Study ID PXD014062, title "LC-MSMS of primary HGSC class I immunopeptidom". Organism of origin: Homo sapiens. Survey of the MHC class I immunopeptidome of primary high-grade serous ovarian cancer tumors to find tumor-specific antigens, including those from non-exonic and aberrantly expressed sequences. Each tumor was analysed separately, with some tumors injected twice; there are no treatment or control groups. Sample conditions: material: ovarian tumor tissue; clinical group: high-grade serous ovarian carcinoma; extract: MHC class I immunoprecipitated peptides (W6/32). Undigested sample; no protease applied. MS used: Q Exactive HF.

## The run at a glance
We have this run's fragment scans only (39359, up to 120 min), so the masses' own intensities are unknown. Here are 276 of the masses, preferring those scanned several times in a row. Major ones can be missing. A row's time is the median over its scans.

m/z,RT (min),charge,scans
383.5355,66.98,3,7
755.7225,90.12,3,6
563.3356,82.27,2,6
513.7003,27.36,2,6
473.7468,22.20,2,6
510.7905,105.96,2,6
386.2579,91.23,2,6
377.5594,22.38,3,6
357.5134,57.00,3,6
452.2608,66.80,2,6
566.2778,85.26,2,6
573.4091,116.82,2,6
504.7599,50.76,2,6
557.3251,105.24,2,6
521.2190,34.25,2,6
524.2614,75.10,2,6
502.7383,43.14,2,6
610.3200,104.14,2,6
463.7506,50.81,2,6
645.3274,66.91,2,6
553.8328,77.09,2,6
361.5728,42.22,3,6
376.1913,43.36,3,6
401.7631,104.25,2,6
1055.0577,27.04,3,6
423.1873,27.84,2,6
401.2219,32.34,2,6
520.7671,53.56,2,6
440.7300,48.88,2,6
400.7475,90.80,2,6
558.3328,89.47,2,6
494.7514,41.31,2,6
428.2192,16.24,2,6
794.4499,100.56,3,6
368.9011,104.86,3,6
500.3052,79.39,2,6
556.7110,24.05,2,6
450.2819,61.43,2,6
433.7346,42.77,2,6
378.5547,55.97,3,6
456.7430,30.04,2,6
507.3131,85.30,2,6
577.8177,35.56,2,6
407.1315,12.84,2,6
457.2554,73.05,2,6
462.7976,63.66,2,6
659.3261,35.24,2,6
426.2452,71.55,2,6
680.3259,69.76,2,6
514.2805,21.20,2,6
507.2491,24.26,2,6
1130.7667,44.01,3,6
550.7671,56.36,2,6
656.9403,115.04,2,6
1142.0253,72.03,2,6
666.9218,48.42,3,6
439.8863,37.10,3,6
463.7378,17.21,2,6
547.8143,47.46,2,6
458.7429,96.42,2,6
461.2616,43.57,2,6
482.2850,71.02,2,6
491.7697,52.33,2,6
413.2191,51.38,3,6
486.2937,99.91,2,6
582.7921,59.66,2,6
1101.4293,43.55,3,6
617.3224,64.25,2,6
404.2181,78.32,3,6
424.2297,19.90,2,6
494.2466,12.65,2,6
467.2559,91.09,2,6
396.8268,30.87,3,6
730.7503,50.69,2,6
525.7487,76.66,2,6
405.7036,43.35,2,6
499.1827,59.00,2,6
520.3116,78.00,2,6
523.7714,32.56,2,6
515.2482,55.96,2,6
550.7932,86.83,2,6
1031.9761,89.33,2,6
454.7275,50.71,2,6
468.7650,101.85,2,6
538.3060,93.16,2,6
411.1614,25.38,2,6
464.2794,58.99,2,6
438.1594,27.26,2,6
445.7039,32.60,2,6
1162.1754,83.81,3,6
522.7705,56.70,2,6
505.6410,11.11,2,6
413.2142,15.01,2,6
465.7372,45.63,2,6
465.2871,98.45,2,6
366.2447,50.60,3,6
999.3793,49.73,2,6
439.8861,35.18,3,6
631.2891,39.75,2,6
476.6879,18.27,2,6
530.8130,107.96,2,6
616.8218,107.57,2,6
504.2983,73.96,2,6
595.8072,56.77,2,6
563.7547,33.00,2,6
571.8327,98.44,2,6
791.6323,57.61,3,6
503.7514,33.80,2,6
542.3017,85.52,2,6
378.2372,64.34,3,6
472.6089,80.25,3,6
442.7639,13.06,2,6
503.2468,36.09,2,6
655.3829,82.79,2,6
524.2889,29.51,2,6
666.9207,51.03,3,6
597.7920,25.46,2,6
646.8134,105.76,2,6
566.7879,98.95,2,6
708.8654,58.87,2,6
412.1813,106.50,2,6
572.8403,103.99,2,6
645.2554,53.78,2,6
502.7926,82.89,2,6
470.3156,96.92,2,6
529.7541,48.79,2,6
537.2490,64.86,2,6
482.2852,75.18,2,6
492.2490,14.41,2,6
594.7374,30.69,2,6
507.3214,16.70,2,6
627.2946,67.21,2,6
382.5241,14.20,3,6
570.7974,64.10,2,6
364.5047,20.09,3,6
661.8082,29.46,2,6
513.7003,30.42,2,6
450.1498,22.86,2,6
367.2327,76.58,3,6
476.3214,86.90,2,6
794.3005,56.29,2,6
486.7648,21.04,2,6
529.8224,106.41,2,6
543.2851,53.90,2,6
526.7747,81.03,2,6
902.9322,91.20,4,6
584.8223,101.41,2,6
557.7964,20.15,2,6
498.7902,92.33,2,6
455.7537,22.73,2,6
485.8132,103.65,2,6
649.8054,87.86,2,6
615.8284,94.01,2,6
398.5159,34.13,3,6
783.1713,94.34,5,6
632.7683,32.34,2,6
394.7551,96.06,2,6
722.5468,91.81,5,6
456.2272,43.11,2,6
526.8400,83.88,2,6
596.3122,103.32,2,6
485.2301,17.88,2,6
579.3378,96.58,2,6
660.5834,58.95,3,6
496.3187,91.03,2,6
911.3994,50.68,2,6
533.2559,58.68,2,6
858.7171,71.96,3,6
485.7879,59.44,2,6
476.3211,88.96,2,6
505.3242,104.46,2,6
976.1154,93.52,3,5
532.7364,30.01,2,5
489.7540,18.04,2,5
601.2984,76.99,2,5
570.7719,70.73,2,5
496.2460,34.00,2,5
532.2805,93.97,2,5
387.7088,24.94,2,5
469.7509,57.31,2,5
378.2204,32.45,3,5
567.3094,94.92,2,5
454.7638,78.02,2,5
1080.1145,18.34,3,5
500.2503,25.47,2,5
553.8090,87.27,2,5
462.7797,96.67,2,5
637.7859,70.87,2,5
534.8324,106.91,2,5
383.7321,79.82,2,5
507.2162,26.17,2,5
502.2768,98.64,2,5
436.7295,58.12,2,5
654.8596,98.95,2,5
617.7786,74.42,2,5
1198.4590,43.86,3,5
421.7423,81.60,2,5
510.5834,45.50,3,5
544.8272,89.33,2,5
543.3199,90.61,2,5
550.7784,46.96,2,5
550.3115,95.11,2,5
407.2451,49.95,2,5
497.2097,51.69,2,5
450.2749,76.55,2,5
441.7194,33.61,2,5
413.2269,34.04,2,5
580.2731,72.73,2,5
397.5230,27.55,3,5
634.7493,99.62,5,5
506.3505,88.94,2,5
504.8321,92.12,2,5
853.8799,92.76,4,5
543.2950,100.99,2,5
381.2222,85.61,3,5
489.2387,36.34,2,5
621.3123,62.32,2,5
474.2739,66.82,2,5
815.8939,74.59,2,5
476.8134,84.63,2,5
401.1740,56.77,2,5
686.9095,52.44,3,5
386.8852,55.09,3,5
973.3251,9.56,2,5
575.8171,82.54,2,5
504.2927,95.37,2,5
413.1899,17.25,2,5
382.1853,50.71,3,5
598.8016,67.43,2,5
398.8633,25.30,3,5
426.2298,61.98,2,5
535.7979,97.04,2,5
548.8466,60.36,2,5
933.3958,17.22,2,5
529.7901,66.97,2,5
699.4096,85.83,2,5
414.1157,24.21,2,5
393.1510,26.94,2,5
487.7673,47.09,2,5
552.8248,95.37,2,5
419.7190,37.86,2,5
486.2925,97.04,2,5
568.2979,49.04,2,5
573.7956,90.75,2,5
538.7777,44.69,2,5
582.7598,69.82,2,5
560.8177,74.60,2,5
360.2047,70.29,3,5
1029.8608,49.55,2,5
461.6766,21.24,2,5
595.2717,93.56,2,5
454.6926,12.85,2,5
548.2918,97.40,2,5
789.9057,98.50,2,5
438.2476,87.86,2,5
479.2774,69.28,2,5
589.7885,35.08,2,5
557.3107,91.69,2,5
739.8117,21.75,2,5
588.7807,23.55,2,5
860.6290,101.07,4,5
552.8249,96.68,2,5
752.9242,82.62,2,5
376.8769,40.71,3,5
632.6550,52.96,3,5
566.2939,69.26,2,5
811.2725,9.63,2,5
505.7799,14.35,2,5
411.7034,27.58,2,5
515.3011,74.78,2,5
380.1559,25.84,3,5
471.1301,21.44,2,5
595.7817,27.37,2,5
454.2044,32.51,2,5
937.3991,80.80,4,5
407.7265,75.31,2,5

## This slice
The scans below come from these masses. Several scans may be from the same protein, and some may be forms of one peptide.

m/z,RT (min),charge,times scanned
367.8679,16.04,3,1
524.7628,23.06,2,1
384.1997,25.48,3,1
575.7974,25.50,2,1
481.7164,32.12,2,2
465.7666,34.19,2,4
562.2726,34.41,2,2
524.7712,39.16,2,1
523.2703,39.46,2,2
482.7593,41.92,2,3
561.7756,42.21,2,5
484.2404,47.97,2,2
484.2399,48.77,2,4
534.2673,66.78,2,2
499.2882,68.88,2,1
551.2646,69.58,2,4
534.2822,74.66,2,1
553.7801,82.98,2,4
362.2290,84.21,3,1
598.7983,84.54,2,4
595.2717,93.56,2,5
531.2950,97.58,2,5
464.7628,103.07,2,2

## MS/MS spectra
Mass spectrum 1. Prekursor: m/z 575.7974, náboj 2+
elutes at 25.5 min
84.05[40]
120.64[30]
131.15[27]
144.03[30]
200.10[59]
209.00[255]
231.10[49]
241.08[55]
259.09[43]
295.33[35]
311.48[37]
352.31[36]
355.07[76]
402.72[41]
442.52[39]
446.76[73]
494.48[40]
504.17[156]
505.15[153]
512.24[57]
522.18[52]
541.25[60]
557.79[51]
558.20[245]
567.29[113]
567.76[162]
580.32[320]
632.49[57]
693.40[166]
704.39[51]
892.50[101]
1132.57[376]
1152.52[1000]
Peaks accounted for: 580.32 [y5+]; 693.40 [y6+ +I]; 892.50 [y8+ +AQ]; 446.76 [y8++]; 259.09 [b2+ +EE]; 402.72 [y7-NH3++]; 241.08 [b2-H2O+]; 231.10 [a2+]; 567.29 [precursor-NH3++]; 84.05 [immonium E-H2O]
Rank 1: EEAQIGKRGY, probability 90%
From: DNA-directed RNA polymerase I subunit RPA1 (POLR1A, O95602)

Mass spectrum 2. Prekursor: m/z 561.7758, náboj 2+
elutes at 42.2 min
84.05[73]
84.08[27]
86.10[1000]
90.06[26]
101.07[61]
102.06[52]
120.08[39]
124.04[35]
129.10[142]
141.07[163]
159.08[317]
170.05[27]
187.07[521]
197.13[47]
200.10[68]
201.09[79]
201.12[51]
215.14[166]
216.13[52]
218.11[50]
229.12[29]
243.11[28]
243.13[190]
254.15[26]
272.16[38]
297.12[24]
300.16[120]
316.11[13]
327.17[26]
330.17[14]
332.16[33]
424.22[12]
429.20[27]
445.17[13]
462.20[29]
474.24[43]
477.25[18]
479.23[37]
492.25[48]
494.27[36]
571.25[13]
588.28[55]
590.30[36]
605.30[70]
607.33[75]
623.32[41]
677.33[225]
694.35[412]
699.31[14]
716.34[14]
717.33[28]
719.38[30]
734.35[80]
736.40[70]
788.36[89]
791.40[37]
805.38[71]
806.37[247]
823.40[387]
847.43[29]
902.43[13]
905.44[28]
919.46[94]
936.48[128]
Peaks accounted for: 90.06 [y1+ +A]; 218.11 [y2+ +Q]; 332.16 [y3+ +N]; 479.23 [y4+ +F]; 607.33 [y5+ +K]; 694.35 [y6+ +S]; 823.40 [y7+ +E]; 936.48 [y8+ +I]; 187.07 [b2+ +GE]; 300.16 [b3+ +I]; 429.20 [b4+ +E]; 791.40 [b7+ +SKF]; 905.44 [b8+ +N]; 200.10 [y2-H2O+]; 201.09 [y2-NH3+]; 462.20 [y4-NH3+]; 590.30 [y5-NH3+]; 677.33 [y6-NH3+]; 805.38 [y7-H2O+]; 806.37 [y7-NH3+]; 919.46 [y8-NH3+]; 159.08 [a2+]; 272.16 [a3+]; 215.14 [int(EI-CO)]; 216.13 [int(SK)]; 243.11 [int(NQ)]; 243.13 [int(EI)]; 330.17 [int(IES)]; 477.25 [int(SKFN)]; 492.25 [int(ESKF)]; 84.05 [immonium E-H2O]; 84.08 [immonium K-NH3]; 86.10 [immonium L/I]; 101.07 [immonium Q]; 102.06 [immonium E]; 120.08 [immonium F]
Rank 1: GEIESKFNQA, probability 99%
From: DNA-directed RNA polymerase II subunit RPB1 (POLR2A, P24928)

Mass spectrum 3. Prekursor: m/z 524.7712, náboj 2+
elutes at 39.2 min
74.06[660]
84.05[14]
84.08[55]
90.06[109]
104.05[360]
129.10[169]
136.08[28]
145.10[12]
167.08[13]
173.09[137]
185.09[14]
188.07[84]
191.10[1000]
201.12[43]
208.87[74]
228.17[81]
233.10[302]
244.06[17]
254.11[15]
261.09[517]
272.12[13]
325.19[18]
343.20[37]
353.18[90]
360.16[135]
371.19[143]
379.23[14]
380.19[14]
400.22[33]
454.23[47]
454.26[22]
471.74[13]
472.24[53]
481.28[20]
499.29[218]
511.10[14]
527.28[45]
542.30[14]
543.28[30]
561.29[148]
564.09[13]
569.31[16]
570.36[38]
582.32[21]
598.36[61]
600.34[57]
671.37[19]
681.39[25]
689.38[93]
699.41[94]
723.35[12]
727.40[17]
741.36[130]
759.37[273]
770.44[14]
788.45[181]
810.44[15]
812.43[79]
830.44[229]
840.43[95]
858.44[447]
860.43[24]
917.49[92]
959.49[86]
Peaks accounted for: 90.06 [y1+ +A]; 191.10 [y2+ +T]; 561.29 [y6+]; 689.38 [y7+ +K]; 788.45 [y8+ +V]; 917.49 [y9+ +E]; 261.09 [b2+ +ME]; 360.16 [b3+ +V]; 759.37 [b7+]; 380.19 [b7++]; 858.44 [b8+ +V]; 959.49 [b9+ +T]; 173.09 [y2-H2O+]; 543.28 [y6-H2O+]; 671.37 [y7-H2O+]; 770.44 [y8-H2O+]; 741.36 [b7-H2O+]; 840.43 [b8-H2O+]; 233.10 [a2+]; 830.44 [a8+]; 167.08 [int(PS-H2O)]; 185.09 [int(PS)]; 201.12 [int(VT)]; 228.17 [int(VK)]; 254.11 [int(PSS-H2O)]; 272.12 [int(PSS)]; 371.19 [int(PSSV)]; 400.22 [int(KPSS)]; 454.26 [int(EVKP)]; 472.24 [int(PSSVT)]; 74.06 [immonium T]; 84.05 [immonium E-H2O]; 84.08 [immonium K-NH3]; 104.05 [immonium M]
Rank 1: MEVKPSSVTA, probability 99%
From: Protein BTG3 (BTG3, Q14201)

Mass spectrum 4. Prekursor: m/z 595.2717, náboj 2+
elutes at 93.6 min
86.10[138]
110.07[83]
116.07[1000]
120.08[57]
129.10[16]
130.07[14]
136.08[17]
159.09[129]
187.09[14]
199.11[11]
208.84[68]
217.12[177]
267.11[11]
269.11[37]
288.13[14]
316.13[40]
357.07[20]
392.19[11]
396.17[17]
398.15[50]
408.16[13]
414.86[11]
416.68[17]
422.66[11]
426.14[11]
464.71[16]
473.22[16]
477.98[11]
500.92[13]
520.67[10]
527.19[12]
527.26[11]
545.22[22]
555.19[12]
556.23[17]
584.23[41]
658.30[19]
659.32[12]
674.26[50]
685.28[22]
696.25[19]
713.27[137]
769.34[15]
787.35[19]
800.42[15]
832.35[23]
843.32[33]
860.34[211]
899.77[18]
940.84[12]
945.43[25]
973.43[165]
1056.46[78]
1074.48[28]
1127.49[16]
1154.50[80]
Peaks accounted for: 116.07 [y1+ +P]; 217.12 [y2+ +T]; 316.13 [b2+ +WE]; 584.23 [b4+ +MH]; 713.27 [b5+ +E]; 860.34 [b6+ +F]; 973.43 [b7+ +L]; 1074.48 [b8+ +T]; 199.11 [y2-H2O+]; 1056.46 [b8-H2O+]; 288.13 [a2+]; 556.23 [a4+]; 685.28 [a5+]; 832.35 [a6+]; 945.43 [a7+]; 267.11 [int(HE)]; 269.11 [int(MH)]; 398.15 [int(EMH)]; 527.19 [int(EMHE)]; 527.26 [int(HEFL)]; 545.22 [int(MHEF)]; 86.10 [immonium L/I]; 110.07 [immonium H]; 120.08 [immonium F]; 159.09 [immonium W]
Rank 1: WEMHEFLTP, probability 99%
From: InaD-like protein (PATJ, Q8NI35)

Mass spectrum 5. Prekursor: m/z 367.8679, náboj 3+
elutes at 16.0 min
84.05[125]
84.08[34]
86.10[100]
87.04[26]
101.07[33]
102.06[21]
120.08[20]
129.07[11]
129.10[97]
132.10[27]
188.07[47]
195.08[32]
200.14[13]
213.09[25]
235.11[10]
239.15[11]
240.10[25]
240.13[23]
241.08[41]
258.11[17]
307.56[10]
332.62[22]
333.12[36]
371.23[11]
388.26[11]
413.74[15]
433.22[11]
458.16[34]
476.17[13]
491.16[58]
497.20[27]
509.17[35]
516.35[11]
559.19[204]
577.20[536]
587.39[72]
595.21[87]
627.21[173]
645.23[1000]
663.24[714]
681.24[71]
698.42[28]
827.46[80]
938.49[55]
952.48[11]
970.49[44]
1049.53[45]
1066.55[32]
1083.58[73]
Peaks accounted for: 132.10 [y1+ +L]; 388.26 [y3+ +QK]; 516.35 [y4+ +K]; 587.39 [y5+ +A]; 258.11 [b2+ +QE]; 970.49 [b8+]; 371.23 [y3-NH3+]; 698.42 [y6-H2O+]; 827.46 [y7-NH3+]; 413.74 [y7-H2O++]; 240.10 [b2-H2O+]; 241.08 [b2-NH3+]; 497.20 [b4-H2O+]; 952.48 [b8-H2O+]; 101.07 [a1+]; 84.05 [immonium E-H2O]; 84.08 [immonium K-NH3]; 86.10 [immonium L/I]; 102.06 [immonium E]
Rank 1: QEQEAKQKL, probability 90%
From: Lupus La protein (SSB, P05455)

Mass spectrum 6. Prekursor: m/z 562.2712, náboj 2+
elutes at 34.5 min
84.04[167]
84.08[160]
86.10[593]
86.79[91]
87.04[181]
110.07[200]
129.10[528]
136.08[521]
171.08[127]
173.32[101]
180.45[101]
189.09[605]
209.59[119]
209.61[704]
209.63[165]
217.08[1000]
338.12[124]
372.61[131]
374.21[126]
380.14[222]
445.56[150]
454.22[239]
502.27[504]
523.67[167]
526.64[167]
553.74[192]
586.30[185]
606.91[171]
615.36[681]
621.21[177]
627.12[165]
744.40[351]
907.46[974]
Peaks accounted for: 374.21 [y3+ +RQA]; 502.27 [y4+ +Q]; 615.36 [y5+ +I]; 744.40 [y6+ +E]; 907.46 [y7+ +Y]; 217.08 [b2+ +SE]; 380.14 [b3+ +Y]; 189.09 [a2+]; 84.04 [immonium E-H2O]; 86.10 [immonium L/I]; 136.08 [immonium Y]
Rank 1: SEYEIQRQA, probability 99%
From: Centromere protein C (CENPC, Q03188)

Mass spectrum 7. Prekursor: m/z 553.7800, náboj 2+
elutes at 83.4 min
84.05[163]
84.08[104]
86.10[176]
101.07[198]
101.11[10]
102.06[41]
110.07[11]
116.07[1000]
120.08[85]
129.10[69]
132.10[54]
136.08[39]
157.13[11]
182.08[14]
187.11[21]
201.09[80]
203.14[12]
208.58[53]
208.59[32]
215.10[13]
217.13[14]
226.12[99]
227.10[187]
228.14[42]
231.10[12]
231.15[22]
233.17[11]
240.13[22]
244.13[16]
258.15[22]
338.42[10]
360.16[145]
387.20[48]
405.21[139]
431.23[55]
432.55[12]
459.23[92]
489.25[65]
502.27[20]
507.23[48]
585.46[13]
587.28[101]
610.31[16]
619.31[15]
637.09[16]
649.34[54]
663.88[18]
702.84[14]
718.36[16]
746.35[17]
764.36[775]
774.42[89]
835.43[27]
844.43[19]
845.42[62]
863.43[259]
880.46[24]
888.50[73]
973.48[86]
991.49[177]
Peaks accounted for: 116.07 [y1+ +P]; 244.13 [y2+ +Q]; 258.15 [b2+ +KE]; 405.21 [b3+ +F]; 502.27 [b4+ +P]; 649.34 [b5+ +F]; 764.36 [b6+ +D]; 863.43 [b7+ +V]; 991.49 [b8+ +Q]; 226.12 [y2-H2O+]; 227.10 [y2-NH3+]; 587.28 [y5-H2O+]; 240.13 [b2-H2O+]; 387.20 [b3-H2O+]; 746.35 [b6-H2O+]; 845.42 [b7-H2O+]; 973.48 [b8-H2O+]; 101.11 [a1+]; 835.43 [a7+]; 187.11 [int(DV-CO)]; 215.10 [int(DV)]; 228.14 [int(VQ)]; 360.16 [int(PFD)]; 459.23 [int(PFDV)]; 507.23 [int(FPFD)]; 84.05 [immonium E-H2O]; 84.08 [immonium K-NH3]; 101.07 [immonium Q]; 102.06 [immonium E]; 120.08 [immonium F]
Rank 1: KEFPFDVQP, probability 99%
From: Axin interactor, dorsalization-associated protein (AIDA, Q96BJ3)

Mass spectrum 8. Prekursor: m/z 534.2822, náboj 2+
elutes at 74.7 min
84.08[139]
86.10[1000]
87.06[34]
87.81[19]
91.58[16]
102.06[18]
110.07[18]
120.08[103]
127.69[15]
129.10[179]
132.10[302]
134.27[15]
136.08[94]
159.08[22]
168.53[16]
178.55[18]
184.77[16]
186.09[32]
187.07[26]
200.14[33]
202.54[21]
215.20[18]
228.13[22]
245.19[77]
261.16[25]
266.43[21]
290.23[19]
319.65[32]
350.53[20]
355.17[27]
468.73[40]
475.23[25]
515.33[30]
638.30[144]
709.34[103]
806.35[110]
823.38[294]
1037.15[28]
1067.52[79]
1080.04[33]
Peaks accounted for: 132.10 [y1+ +L]; 245.19 [y2+ +L]; 475.23 [b4+]; 638.30 [b5+ +Y]; 319.65 [b5++]; 709.34 [b6+ +A]; 355.17 [b6++]; 823.38 [b7+ +N]; 806.35 [b7-NH3+]; 186.09 [int(AN)]; 200.14 [int(NL-CO)]; 228.13 [int(NL)]; 84.08 [immonium K-NH3]; 86.10 [immonium L/I]; 87.06 [immonium N]; 136.08 [immonium Y]
Rank 1: KMSQYANLL, probability 99%
From: Protein transport protein Sec31A (SEC31A, O94979)

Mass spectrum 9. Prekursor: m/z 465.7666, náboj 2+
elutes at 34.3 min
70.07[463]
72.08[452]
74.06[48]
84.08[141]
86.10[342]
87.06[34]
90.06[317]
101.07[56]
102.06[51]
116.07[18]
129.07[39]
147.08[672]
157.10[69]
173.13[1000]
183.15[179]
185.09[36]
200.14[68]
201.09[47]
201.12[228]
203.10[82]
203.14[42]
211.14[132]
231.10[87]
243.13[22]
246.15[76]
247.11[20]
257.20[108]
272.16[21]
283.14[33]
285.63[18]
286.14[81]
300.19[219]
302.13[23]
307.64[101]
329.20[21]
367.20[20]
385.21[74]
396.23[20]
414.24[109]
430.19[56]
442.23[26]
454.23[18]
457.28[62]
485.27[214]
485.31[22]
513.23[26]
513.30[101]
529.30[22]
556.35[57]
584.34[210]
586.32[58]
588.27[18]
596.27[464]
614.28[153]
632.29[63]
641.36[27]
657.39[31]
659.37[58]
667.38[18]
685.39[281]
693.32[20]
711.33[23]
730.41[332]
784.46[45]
Peaks accounted for: 90.06 [y1+ +A]; 147.08 [y2+ +G]; 246.15 [y3+ +V]; 659.37 [y7+]; 730.41 [y8+ +A]; 201.12 [b2+ +SI]; 272.16 [b3+ +A]; 529.30 [b5+ +KE]; 586.32 [b6+ +G]; 685.39 [b7+ +V]; 784.46 [b8+ +V]; 129.07 [y2-H2O+]; 641.36 [y7-H2O+]; 667.38 [b7-H2O+]; 173.13 [a2+]; 657.39 [a7+]; 157.10 [int(GV)]; 200.14 [int(AK)]; 286.14 [int(EGV)]; 385.21 [int(EGVV)]; 414.24 [int(KEGV)]; 72.08 [immonium V]; 84.08 [immonium K-NH3]; 86.10 [immonium L/I]; 102.06 [immonium E]
Rank 1: SIAKEGVVGA, probability 99%
From: Gamma-synuclein (SNCG, O76070)
Further peaks fit a co-eluting peptide: TEAQTTPLA, 2+, precursor 466.24. Ions: 203.14 [y2+]; 231.10 [b2+]; 300.19 [y3+]; 302.13 [b3+]; 430.19 [b4+]; 632.29 [b6+]

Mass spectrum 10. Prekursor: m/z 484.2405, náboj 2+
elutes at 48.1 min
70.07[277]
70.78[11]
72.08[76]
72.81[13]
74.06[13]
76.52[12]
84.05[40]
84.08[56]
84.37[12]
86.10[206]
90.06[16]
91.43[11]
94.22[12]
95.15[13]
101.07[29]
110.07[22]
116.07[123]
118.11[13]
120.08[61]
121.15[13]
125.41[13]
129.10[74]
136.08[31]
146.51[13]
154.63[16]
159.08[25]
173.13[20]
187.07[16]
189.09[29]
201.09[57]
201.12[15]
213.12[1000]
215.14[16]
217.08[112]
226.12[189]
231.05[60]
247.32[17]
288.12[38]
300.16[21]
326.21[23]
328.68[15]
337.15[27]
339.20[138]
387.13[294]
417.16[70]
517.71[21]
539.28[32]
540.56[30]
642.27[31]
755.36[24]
Peaks accounted for: 116.07 [y1+ +P]; 213.12 [y2+ +P]; 326.21 [y3+ +L]; 217.08 [b2+ +SE]; 288.12 [b3+ +A]; 417.16 [b4+ +E]; 642.27 [b6+ +PQ]; 755.36 [b7+ +L]; 189.09 [a2+]; 201.09 [int(EA)]; 226.12 [int(PQ)]; 339.20 [int(PQL)]; 70.07 [immonium P]; 84.05 [immonium E-H2O]; 86.10 [immonium L/I]; 101.07 [immonium Q]
Rank 1: SEAEPQLPP, probability 99%
From: Tensin-1 (TNS1, Q9HBL0)

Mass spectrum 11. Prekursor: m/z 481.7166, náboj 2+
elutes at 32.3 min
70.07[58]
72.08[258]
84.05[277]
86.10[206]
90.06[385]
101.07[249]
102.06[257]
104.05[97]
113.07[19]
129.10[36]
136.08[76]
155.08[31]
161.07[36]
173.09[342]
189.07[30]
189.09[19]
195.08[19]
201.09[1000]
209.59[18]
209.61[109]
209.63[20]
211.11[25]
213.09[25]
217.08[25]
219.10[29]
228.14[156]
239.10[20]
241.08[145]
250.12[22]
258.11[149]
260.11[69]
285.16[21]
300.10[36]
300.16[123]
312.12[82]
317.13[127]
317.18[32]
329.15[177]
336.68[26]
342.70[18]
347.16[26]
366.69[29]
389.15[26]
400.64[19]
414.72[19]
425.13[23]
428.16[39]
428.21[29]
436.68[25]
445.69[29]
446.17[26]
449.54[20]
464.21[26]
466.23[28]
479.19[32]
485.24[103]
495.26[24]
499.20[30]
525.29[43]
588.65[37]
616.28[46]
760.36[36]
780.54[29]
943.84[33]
Peaks accounted for: 90.06 [y1+ +A]; 219.10 [y2+ +E]; 347.16 [y3+ +Q]; 201.09 [b2+ +AE]; 300.16 [b3+ +V]; 428.21 [b4+ +Q]; 485.24 [b5+ +G]; 616.28 [b6+ +M]; 329.15 [y3-H2O+]; 173.09 [a2+]; 161.07 [int(GM-CO)]; 189.07 [int(GM)]; 228.14 [int(VQ)]; 258.11 [int(QE)]; 260.11 [int(MQ)]; 285.16 [int(VQG)]; 317.13 [int(QGM)]; 389.15 [int(MQE)]; 446.17 [int(GMQE)]; 72.08 [immonium V]; 84.05 [immonium E-H2O]; 101.07 [immonium Q]; 102.06 [immonium E]; 104.05 [immonium M]
Rank 1: AEVQGMQEA, probability 99%
From: Partner and localizer of BRCA2 (PALB2, Q86YC2)

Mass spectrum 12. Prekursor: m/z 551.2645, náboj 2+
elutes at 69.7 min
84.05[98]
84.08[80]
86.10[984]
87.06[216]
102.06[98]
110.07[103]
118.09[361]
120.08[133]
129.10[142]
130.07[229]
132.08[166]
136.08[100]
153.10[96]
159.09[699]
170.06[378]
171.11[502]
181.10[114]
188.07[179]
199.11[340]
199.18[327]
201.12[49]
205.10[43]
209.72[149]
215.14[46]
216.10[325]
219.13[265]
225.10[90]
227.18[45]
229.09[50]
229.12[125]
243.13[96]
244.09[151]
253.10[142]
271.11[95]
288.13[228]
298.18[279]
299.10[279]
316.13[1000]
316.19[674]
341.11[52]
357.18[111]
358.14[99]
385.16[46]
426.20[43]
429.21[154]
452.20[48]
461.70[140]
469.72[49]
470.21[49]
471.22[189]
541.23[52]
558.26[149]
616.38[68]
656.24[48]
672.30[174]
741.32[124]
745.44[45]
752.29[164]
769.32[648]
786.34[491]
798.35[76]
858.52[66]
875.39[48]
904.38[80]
Peaks accounted for: 118.09 [y1+ +V]; 219.13 [y2+ +T]; 316.19 [y3+ +P]; 316.13 [b2+ +WE]; 429.21 [b3+ +I]; 558.26 [b4+ +E]; 672.30 [b5+ +N]; 786.34 [b6+ +N]; 201.12 [y2-H2O+]; 298.18 [y3-H2O+]; 769.32 [b6-NH3+]; 288.13 [a2+]; 171.11 [int(PT-CO)]; 181.10 [int(PT-H2O)]; 199.11 [int(PT)]; 215.14 [int(EI-CO)]; 229.09 [int(NN)]; 243.13 [int(EI)]; 244.09 [int(EN)]; 357.18 [int(IEN)]; 358.14 [int(ENN)]; 471.22 [int(IENN)]; 84.05 [immonium E-H2O]; 86.10 [immonium L/I]; 87.06 [immonium N]; 102.06 [immonium E]; 159.09 [immonium W]
Rank 1: WEIENNPTV, probability 99%
From: Hepatoma-derived growth factor (HDGF, P51858) (or a close relative)

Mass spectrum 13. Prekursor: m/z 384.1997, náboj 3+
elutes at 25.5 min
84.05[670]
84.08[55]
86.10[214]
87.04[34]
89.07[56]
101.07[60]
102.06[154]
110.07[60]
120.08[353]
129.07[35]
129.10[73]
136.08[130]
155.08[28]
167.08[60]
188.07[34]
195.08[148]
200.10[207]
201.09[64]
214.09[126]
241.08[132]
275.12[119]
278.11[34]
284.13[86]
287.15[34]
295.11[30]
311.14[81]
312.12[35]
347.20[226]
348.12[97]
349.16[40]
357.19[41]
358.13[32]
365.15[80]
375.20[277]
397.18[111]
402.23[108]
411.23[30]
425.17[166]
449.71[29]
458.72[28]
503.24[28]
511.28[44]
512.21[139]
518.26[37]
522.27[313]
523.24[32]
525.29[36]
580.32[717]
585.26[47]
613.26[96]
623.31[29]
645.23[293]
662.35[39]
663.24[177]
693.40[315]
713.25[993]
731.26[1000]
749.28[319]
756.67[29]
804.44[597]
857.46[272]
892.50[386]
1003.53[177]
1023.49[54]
The same neutral mass as scan 1, in a different charge state and at about the same time. Recurring here: scan 1's y5+, y6+ and y8+.
Peaks accounted for: 580.32 [y5+]; 693.40 [y6+ +I]; 347.20 [y6++]; 411.23 [y7++ +Q]; 892.50 [y8+ +A]; 511.28 [y9++ +E]; 804.44 [y7-NH3+]; 1003.53 [y9-H2O+]; 241.08 [b2-H2O+]; 312.12 [b3-H2O+]; 102.06 [a1+]; 84.05 [immonium E-H2O]; 84.08 [immonium K-NH3]; 86.10 [immonium L/I]; 101.07 [immonium Q]; 136.08 [immonium Y]
Rank 1: EEAQIGKRGY, probability 99%
From: DNA-directed RNA polymerase I subunit RPA1 (POLR1A, O95602)

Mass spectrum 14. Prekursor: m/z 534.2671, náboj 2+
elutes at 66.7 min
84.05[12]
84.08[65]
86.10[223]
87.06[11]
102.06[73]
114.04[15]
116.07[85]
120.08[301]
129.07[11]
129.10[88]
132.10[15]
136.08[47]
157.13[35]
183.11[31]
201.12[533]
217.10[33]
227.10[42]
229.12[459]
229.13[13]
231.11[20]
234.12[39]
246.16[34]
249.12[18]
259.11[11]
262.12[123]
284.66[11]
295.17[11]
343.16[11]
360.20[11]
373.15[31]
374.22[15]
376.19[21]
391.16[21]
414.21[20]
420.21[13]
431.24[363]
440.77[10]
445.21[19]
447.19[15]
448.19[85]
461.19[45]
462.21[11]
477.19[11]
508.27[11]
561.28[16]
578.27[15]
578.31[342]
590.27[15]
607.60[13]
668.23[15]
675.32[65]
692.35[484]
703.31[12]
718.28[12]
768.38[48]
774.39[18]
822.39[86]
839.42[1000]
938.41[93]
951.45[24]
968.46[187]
Peaks accounted for: 246.16 [y2+ +RA]; 374.22 [y3+ +Q]; 431.24 [y4+ +G]; 578.31 [y5+ +F]; 692.35 [y6+ +N]; 839.42 [y7+ +F]; 420.21 [y7++]; 968.46 [y8+ +E]; 229.12 [b2+ +VE]; 376.19 [b3+ +F]; 229.13 [y2-NH3+]; 414.21 [y4-NH3+]; 561.28 [y5-NH3+]; 675.32 [y6-NH3+]; 201.12 [a2+]; 234.12 [int(FN-CO)]; 262.12 [int(FN)]; 373.15 [int(EFN-H2O)]; 391.16 [int(EFN)]; 84.05 [immonium E-H2O]; 87.06 [immonium N]; 102.06 [immonium E]; 120.08 [immonium F]
Rank 1: VEFNFGQRA, probability 99%
From: Heterogeneous nuclear ribonucleoprotein U-like protein 1 (HNRNPUL1, Q9BUJ2)

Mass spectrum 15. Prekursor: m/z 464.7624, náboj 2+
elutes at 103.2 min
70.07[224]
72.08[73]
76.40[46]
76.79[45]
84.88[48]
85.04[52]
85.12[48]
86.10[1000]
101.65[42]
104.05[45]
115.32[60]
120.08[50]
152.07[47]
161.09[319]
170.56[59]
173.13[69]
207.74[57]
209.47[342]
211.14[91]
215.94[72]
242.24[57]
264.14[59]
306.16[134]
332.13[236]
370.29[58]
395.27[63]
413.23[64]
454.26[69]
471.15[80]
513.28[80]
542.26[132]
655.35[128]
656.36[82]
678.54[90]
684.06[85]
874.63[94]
Peaks accounted for: 161.09 [y2+ +AA]; 332.13 [b3+ +MEA]; 542.26 [b5+ +LP]; 655.35 [b6+ +L]; 211.14 [int(LP)]; 395.27 [int(ALPL)]; 70.07 [immonium P]; 86.10 [immonium L/I]; 104.05 [immonium M]
Rank 1: MEALPLLAA, probability 95%
From: Peroxiredoxin-4 (PRDX4, Q13162)

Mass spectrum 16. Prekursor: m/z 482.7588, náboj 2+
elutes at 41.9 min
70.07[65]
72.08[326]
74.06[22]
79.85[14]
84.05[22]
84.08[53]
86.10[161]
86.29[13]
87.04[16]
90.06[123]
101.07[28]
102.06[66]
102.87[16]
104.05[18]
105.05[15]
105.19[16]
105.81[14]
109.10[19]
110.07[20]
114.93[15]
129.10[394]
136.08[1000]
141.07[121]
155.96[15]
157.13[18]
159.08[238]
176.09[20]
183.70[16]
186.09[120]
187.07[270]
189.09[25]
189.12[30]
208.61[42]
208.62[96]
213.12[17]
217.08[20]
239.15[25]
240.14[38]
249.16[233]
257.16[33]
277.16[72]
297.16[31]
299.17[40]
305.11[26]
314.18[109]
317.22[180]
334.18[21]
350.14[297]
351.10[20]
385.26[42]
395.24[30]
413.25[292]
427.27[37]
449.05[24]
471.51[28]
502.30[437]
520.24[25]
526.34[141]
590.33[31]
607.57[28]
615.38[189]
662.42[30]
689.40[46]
Peaks accounted for: 90.06 [y1+ +A]; 189.12 [y2+ +V]; 317.22 [y3+ +K]; 502.30 [y5+ +GQ]; 615.38 [y6+ +L]; 187.07 [b2+ +GE]; 350.14 [b3+ +Y]; 520.24 [b5+ +LG]; 427.27 [y4-H2O+]; 159.08 [a2+]; 186.09 [int(GQ)]; 249.16 [int(YL-CO)]; 257.16 [int(QK)]; 277.16 [int(YL)]; 299.17 [int(LGQ)]; 314.18 [int(GQK)]; 413.25 [int(GQKV)]; 72.08 [immonium V]; 84.05 [immonium E-H2O]; 84.08 [immonium K-NH3]; 86.10 [immonium L/I]; 101.07 [immonium Q]; 102.06 [immonium E]; 136.08 [immonium Y]
Rank 1: GEYLGQKVA, probability 99%
From: Megakaryocyte-associated tyrosine-protein kinase (MATK, P42679)

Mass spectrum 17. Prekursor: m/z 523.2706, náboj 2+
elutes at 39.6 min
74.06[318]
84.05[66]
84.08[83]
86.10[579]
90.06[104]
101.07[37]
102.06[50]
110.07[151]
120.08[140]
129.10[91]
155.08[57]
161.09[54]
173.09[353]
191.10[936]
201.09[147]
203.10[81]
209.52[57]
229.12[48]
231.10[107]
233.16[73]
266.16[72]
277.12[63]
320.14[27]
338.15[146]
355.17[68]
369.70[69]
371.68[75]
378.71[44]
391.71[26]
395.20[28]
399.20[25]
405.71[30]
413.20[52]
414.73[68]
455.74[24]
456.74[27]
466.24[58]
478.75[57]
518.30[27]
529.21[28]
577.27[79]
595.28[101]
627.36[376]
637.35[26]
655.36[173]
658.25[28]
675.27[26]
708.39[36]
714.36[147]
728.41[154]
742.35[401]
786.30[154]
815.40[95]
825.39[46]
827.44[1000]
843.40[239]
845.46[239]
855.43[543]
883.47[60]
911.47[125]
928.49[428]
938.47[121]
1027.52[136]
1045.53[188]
Peaks accounted for: 90.06 [y1+ +A]; 191.10 [y2+ +T]; 708.39 [y6+]; 845.46 [y7+ +H]; 201.09 [b2+ +AE]; 338.15 [b3+ +H]; 466.24 [b4+ +K]; 595.28 [b5+ +E]; 742.35 [b6+ +F]; 371.68 [b6++]; 855.43 [b7+ +I]; 478.75 [b8++ +T]; 827.44 [y7-H2O+]; 320.14 [b3-H2O+]; 577.27 [b5-H2O+]; 938.47 [b8-H2O+]; 173.09 [a2+]; 714.36 [a6+]; 1045.53 [precursor+]; 266.16 [int(HK)]; 277.12 [int(EF)]; 395.20 [int(EHK)]; 518.30 [int(KEFI)]; 74.06 [immonium T]; 84.05 [immonium E-H2O]; 84.08 [immonium K-NH3]; 86.10 [immonium L/I]; 102.06 [immonium E]; 110.07 [immonium H]; 120.08 [immonium F]
Rank 1: AEHKEFITA, probability 99%
From: RRP12-like protein (RRP12, Q5JTH9)

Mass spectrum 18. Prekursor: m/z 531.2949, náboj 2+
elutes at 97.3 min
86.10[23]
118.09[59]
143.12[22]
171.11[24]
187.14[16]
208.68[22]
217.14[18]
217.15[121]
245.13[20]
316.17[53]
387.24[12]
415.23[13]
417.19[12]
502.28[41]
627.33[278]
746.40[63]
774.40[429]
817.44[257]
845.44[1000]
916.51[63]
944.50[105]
Peaks accounted for: 118.09 [y1+ +V]; 217.15 [y2+ +V]; 417.19 [b3+ +REM]; 627.33 [b5+ +IP]; 774.40 [b6+ +F]; 845.44 [b7+ +A]; 944.50 [b8+ +V]; 746.40 [a6+]; 817.44 [a7+]; 916.51 [a8+]; 143.12 [int(AV-CO)]; 171.11 [int(AV)]; 217.14 [int(PF-CO)]; 245.13 [int(PF)]; 316.17 [int(PFA)]; 415.23 [int(PFAV)]; 86.10 [immonium L/I]
Rank 1: REMIPFAVV, probability 99%
From: Septin-9 (SEPTIN9, Q9UHD8)

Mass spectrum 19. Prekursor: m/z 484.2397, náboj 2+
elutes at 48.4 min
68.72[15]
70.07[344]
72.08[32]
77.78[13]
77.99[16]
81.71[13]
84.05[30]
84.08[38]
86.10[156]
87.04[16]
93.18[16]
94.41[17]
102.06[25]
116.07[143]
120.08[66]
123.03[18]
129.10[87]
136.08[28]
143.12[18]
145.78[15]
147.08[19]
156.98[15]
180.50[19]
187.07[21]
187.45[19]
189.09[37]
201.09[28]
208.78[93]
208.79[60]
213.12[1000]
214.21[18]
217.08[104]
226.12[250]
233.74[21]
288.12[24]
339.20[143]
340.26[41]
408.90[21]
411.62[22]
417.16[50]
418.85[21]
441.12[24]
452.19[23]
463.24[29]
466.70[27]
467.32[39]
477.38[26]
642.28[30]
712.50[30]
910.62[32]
The same precursor as scan 10 and at about the same time. Recurring here: scan 10's b2+, b3+, b4+, b6+, y1+ and y2+.
Peaks accounted for: 116.07 [y1+ +P]; 213.12 [y2+ +P]; 217.08 [b2+ +SE]; 288.12 [b3+ +A]; 417.16 [b4+ +E]; 642.28 [b6+ +PQ]; 189.09 [a2+]; 201.09 [int(EA)]; 226.12 [int(PQ)]; 339.20 [int(PQL)]; 70.07 [immonium P]; 84.05 [immonium E-H2O]; 86.10 [immonium L/I]; 102.06 [immonium E]
Rank 1: SEAEPQLPP, probability 99%
From: Tensin-1 (TNS1, Q9HBL0)

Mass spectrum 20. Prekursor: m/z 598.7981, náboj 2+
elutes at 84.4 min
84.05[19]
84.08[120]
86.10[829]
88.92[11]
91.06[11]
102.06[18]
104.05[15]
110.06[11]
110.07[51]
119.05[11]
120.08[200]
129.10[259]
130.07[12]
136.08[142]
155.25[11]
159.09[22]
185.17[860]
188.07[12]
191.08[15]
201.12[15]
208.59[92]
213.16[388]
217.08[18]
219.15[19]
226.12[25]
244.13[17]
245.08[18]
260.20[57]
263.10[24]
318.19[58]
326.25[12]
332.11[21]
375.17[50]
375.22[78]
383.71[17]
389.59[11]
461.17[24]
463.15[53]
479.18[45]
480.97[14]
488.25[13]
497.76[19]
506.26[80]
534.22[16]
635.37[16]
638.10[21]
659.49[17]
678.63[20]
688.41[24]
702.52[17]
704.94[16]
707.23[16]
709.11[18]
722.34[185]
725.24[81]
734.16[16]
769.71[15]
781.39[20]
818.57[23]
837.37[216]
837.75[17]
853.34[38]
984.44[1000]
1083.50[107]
Peaks accounted for: 260.20 [y2+ +KL]; 375.22 [y3+ +D]; 506.26 [y4+ +M]; 722.34 [y6+ +SE]; 837.37 [y7+ +D]; 984.44 [y8+ +F]; 1083.50 [y9+ +V]; 213.16 [b2+ +IV]; 488.25 [y4-H2O+]; 185.17 [a2+]; 217.08 [int(SE)]; 244.13 [int(DK)]; 263.10 [int(FD)]; 332.11 [int(DSE)]; 375.17 [int(MDK)]; 463.15 [int(DSEM)]; 479.18 [int(FDSE)]; 84.05 [immonium E-H2O]; 84.08 [immonium K-NH3]; 86.10 [immonium L/I]; 102.06 [immonium E]; 104.05 [immonium M]; 120.08 [immonium F]
Rank 1: IVFDSEMDKL, probability 99%
From: DNA-directed RNA polymerase I subunit RPA1 (POLR1A, O95602)

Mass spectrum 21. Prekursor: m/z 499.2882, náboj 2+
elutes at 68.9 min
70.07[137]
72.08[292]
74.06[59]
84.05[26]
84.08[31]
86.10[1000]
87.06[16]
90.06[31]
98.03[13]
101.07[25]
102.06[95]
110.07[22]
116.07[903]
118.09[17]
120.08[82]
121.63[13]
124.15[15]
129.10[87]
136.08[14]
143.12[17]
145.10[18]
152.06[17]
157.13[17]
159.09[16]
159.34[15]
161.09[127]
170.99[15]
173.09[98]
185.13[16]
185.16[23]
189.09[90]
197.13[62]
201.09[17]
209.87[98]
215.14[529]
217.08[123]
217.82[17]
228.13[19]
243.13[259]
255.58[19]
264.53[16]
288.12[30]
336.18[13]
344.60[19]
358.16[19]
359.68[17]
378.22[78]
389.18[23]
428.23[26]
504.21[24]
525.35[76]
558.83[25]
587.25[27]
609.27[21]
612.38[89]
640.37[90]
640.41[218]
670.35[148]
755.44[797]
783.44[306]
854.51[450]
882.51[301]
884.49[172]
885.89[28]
Peaks accounted for: 116.07 [y1+ +P]; 215.14 [y2+ +V]; 640.41 [y6+]; 755.44 [y7+ +D]; 378.22 [y7++]; 884.49 [y8+ +E]; 243.13 [b2+ +LE]; 358.16 [b3+ +D]; 670.35 [b6+ +GVR]; 783.44 [b7+ +L]; 882.51 [b8+ +V]; 197.13 [y2-H2O+]; 854.51 [a8+]; 428.23 [int(DGVR)]; 70.07 [immonium P]; 72.08 [immonium V]; 84.05 [immonium E-H2O]; 86.10 [immonium L/I]; 102.06 [immonium E]
Rank 1: LEDGVRLVP, probability 99%
From: Rho guanine nucleotide exchange factor TIAM1 (TIAM1, Q13009)

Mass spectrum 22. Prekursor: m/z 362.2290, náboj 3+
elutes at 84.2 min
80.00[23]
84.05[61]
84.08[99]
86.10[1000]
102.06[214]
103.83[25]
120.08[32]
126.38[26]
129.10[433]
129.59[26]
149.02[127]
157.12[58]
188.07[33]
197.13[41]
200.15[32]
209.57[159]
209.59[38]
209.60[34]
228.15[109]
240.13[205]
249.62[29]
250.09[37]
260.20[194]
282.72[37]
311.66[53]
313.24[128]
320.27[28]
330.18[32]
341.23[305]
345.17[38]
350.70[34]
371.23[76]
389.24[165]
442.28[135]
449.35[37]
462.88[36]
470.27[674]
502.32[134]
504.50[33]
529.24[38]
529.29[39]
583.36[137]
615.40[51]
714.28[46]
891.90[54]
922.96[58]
Peaks accounted for: 260.20 [y2+ +KL]; 389.24 [y3+ +E]; 502.32 [y4+ +L]; 615.40 [y5+ +L]; 228.15 [b2+ +RA]; 341.23 [b3+ +I]; 470.27 [b4+ +E]; 583.36 [b5+ +L]; 371.23 [y3-H2O+]; 200.15 [a2+]; 313.24 [a3+]; 442.28 [a4+]; 84.05 [immonium E-H2O]; 84.08 [immonium K-NH3]; 86.10 [immonium L/I]; 102.06 [immonium E]
Rank 1: RAIELLEKL, probability 99%
From: Protein lin-7 homolog C (LIN7C, Q9NUP9) (or a close relative)

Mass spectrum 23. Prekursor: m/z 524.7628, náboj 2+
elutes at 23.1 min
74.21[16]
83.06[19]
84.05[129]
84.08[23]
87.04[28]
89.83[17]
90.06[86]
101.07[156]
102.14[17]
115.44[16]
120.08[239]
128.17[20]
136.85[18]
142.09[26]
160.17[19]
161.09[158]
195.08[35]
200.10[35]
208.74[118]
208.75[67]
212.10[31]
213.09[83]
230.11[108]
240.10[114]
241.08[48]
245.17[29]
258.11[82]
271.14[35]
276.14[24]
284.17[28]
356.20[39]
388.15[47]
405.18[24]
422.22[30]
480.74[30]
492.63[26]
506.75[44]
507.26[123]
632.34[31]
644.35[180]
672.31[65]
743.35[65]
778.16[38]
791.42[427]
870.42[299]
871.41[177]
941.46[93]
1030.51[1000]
Peaks accounted for: 90.06 [y1+ +A]; 161.09 [y2+ +A]; 644.35 [y6+]; 791.42 [y7+ +F]; 258.11 [b2+ +QE]; 405.18 [b3+ +F]; 271.14 [y3-H2O+]; 240.10 [b2-H2O+]; 241.08 [b2-NH3+]; 388.15 [b3-NH3+]; 672.31 [b5-NH3+]; 743.35 [b6-NH3+]; 870.42 [b7-H2O+]; 871.41 [b7-NH3+]; 941.46 [b8-H2O+]; 101.07 [a1+]; 230.11 [a2+]; 200.10 [int(AQ)]; 276.14 [int(FQ)]; 356.20 [int(QRA)]; 84.05 [immonium E-H2O]; 120.08 [immonium F]
Rank 1: QEFQRAQAA, probability 99%
From: Prefoldin subunit 6 (PFDN6, O15212)

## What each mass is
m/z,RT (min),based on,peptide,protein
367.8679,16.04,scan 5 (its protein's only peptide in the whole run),QEQEAKQKL,SSB (rests on one peptide)
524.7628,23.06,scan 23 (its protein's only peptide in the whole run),QEFQRAQAA,PFDN6 (rests on one peptide)
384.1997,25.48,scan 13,EEAQIGKRGY,POLR1A
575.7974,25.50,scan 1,EEAQIGKRGY,POLR1A
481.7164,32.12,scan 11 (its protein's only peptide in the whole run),AEVQGMQEA,PALB2 (rests on one peptide)
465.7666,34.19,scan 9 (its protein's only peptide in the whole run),SIAKEGVVGA,SNCG (rests on one peptide)
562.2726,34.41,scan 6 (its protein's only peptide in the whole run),SEYEIQRQA,CENPC (rests on one peptide)
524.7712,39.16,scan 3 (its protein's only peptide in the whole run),MEVKPSSVTA,BTG3 (rests on one peptide)
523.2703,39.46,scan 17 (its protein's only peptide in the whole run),AEHKEFITA,RRP12 (rests on one peptide)
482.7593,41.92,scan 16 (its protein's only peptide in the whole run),GEYLGQKVA,MATK (rests on one peptide)
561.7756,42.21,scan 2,GEIESKFNQA,POLR2A
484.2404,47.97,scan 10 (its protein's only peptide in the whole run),SEAEPQLPP,TNS1 (rests on one peptide)
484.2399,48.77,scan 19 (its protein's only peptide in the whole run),SEAEPQLPP,TNS1 (rests on one peptide)
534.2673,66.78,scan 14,VEFNFGQRA,HNRNPUL1
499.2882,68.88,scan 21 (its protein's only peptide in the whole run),LEDGVRLVP,TIAM1 (rests on one peptide)
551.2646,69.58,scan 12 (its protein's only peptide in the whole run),WEIENNPTV,HDGF (or a close relative) (rests on one peptide)
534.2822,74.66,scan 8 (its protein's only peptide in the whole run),KMSQYANLL,SEC31A (rests on one peptide)
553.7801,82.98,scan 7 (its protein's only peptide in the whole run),KEFPFDVQP,AIDA (rests on one peptide)
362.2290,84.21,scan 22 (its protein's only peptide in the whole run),RAIELLEKL,LIN7C (or a close relative) (rests on one peptide)
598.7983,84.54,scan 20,IVFDSEMDKL,POLR1A
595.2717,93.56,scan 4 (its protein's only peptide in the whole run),WEMHEFLTP,PATJ (rests on one peptide)
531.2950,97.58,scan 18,REMIPFAVV,SEPTIN9
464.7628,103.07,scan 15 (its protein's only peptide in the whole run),MEALPLLAA,PRDX4 (rests on one peptide)

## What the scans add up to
- Scans 1, 13 and 20: 2 peptides of DNA-directed RNA polymerase I subunit RPA1 (POLR1A, O95602). These scans cover residues 246-255 and 400-409 of its 1720 residues.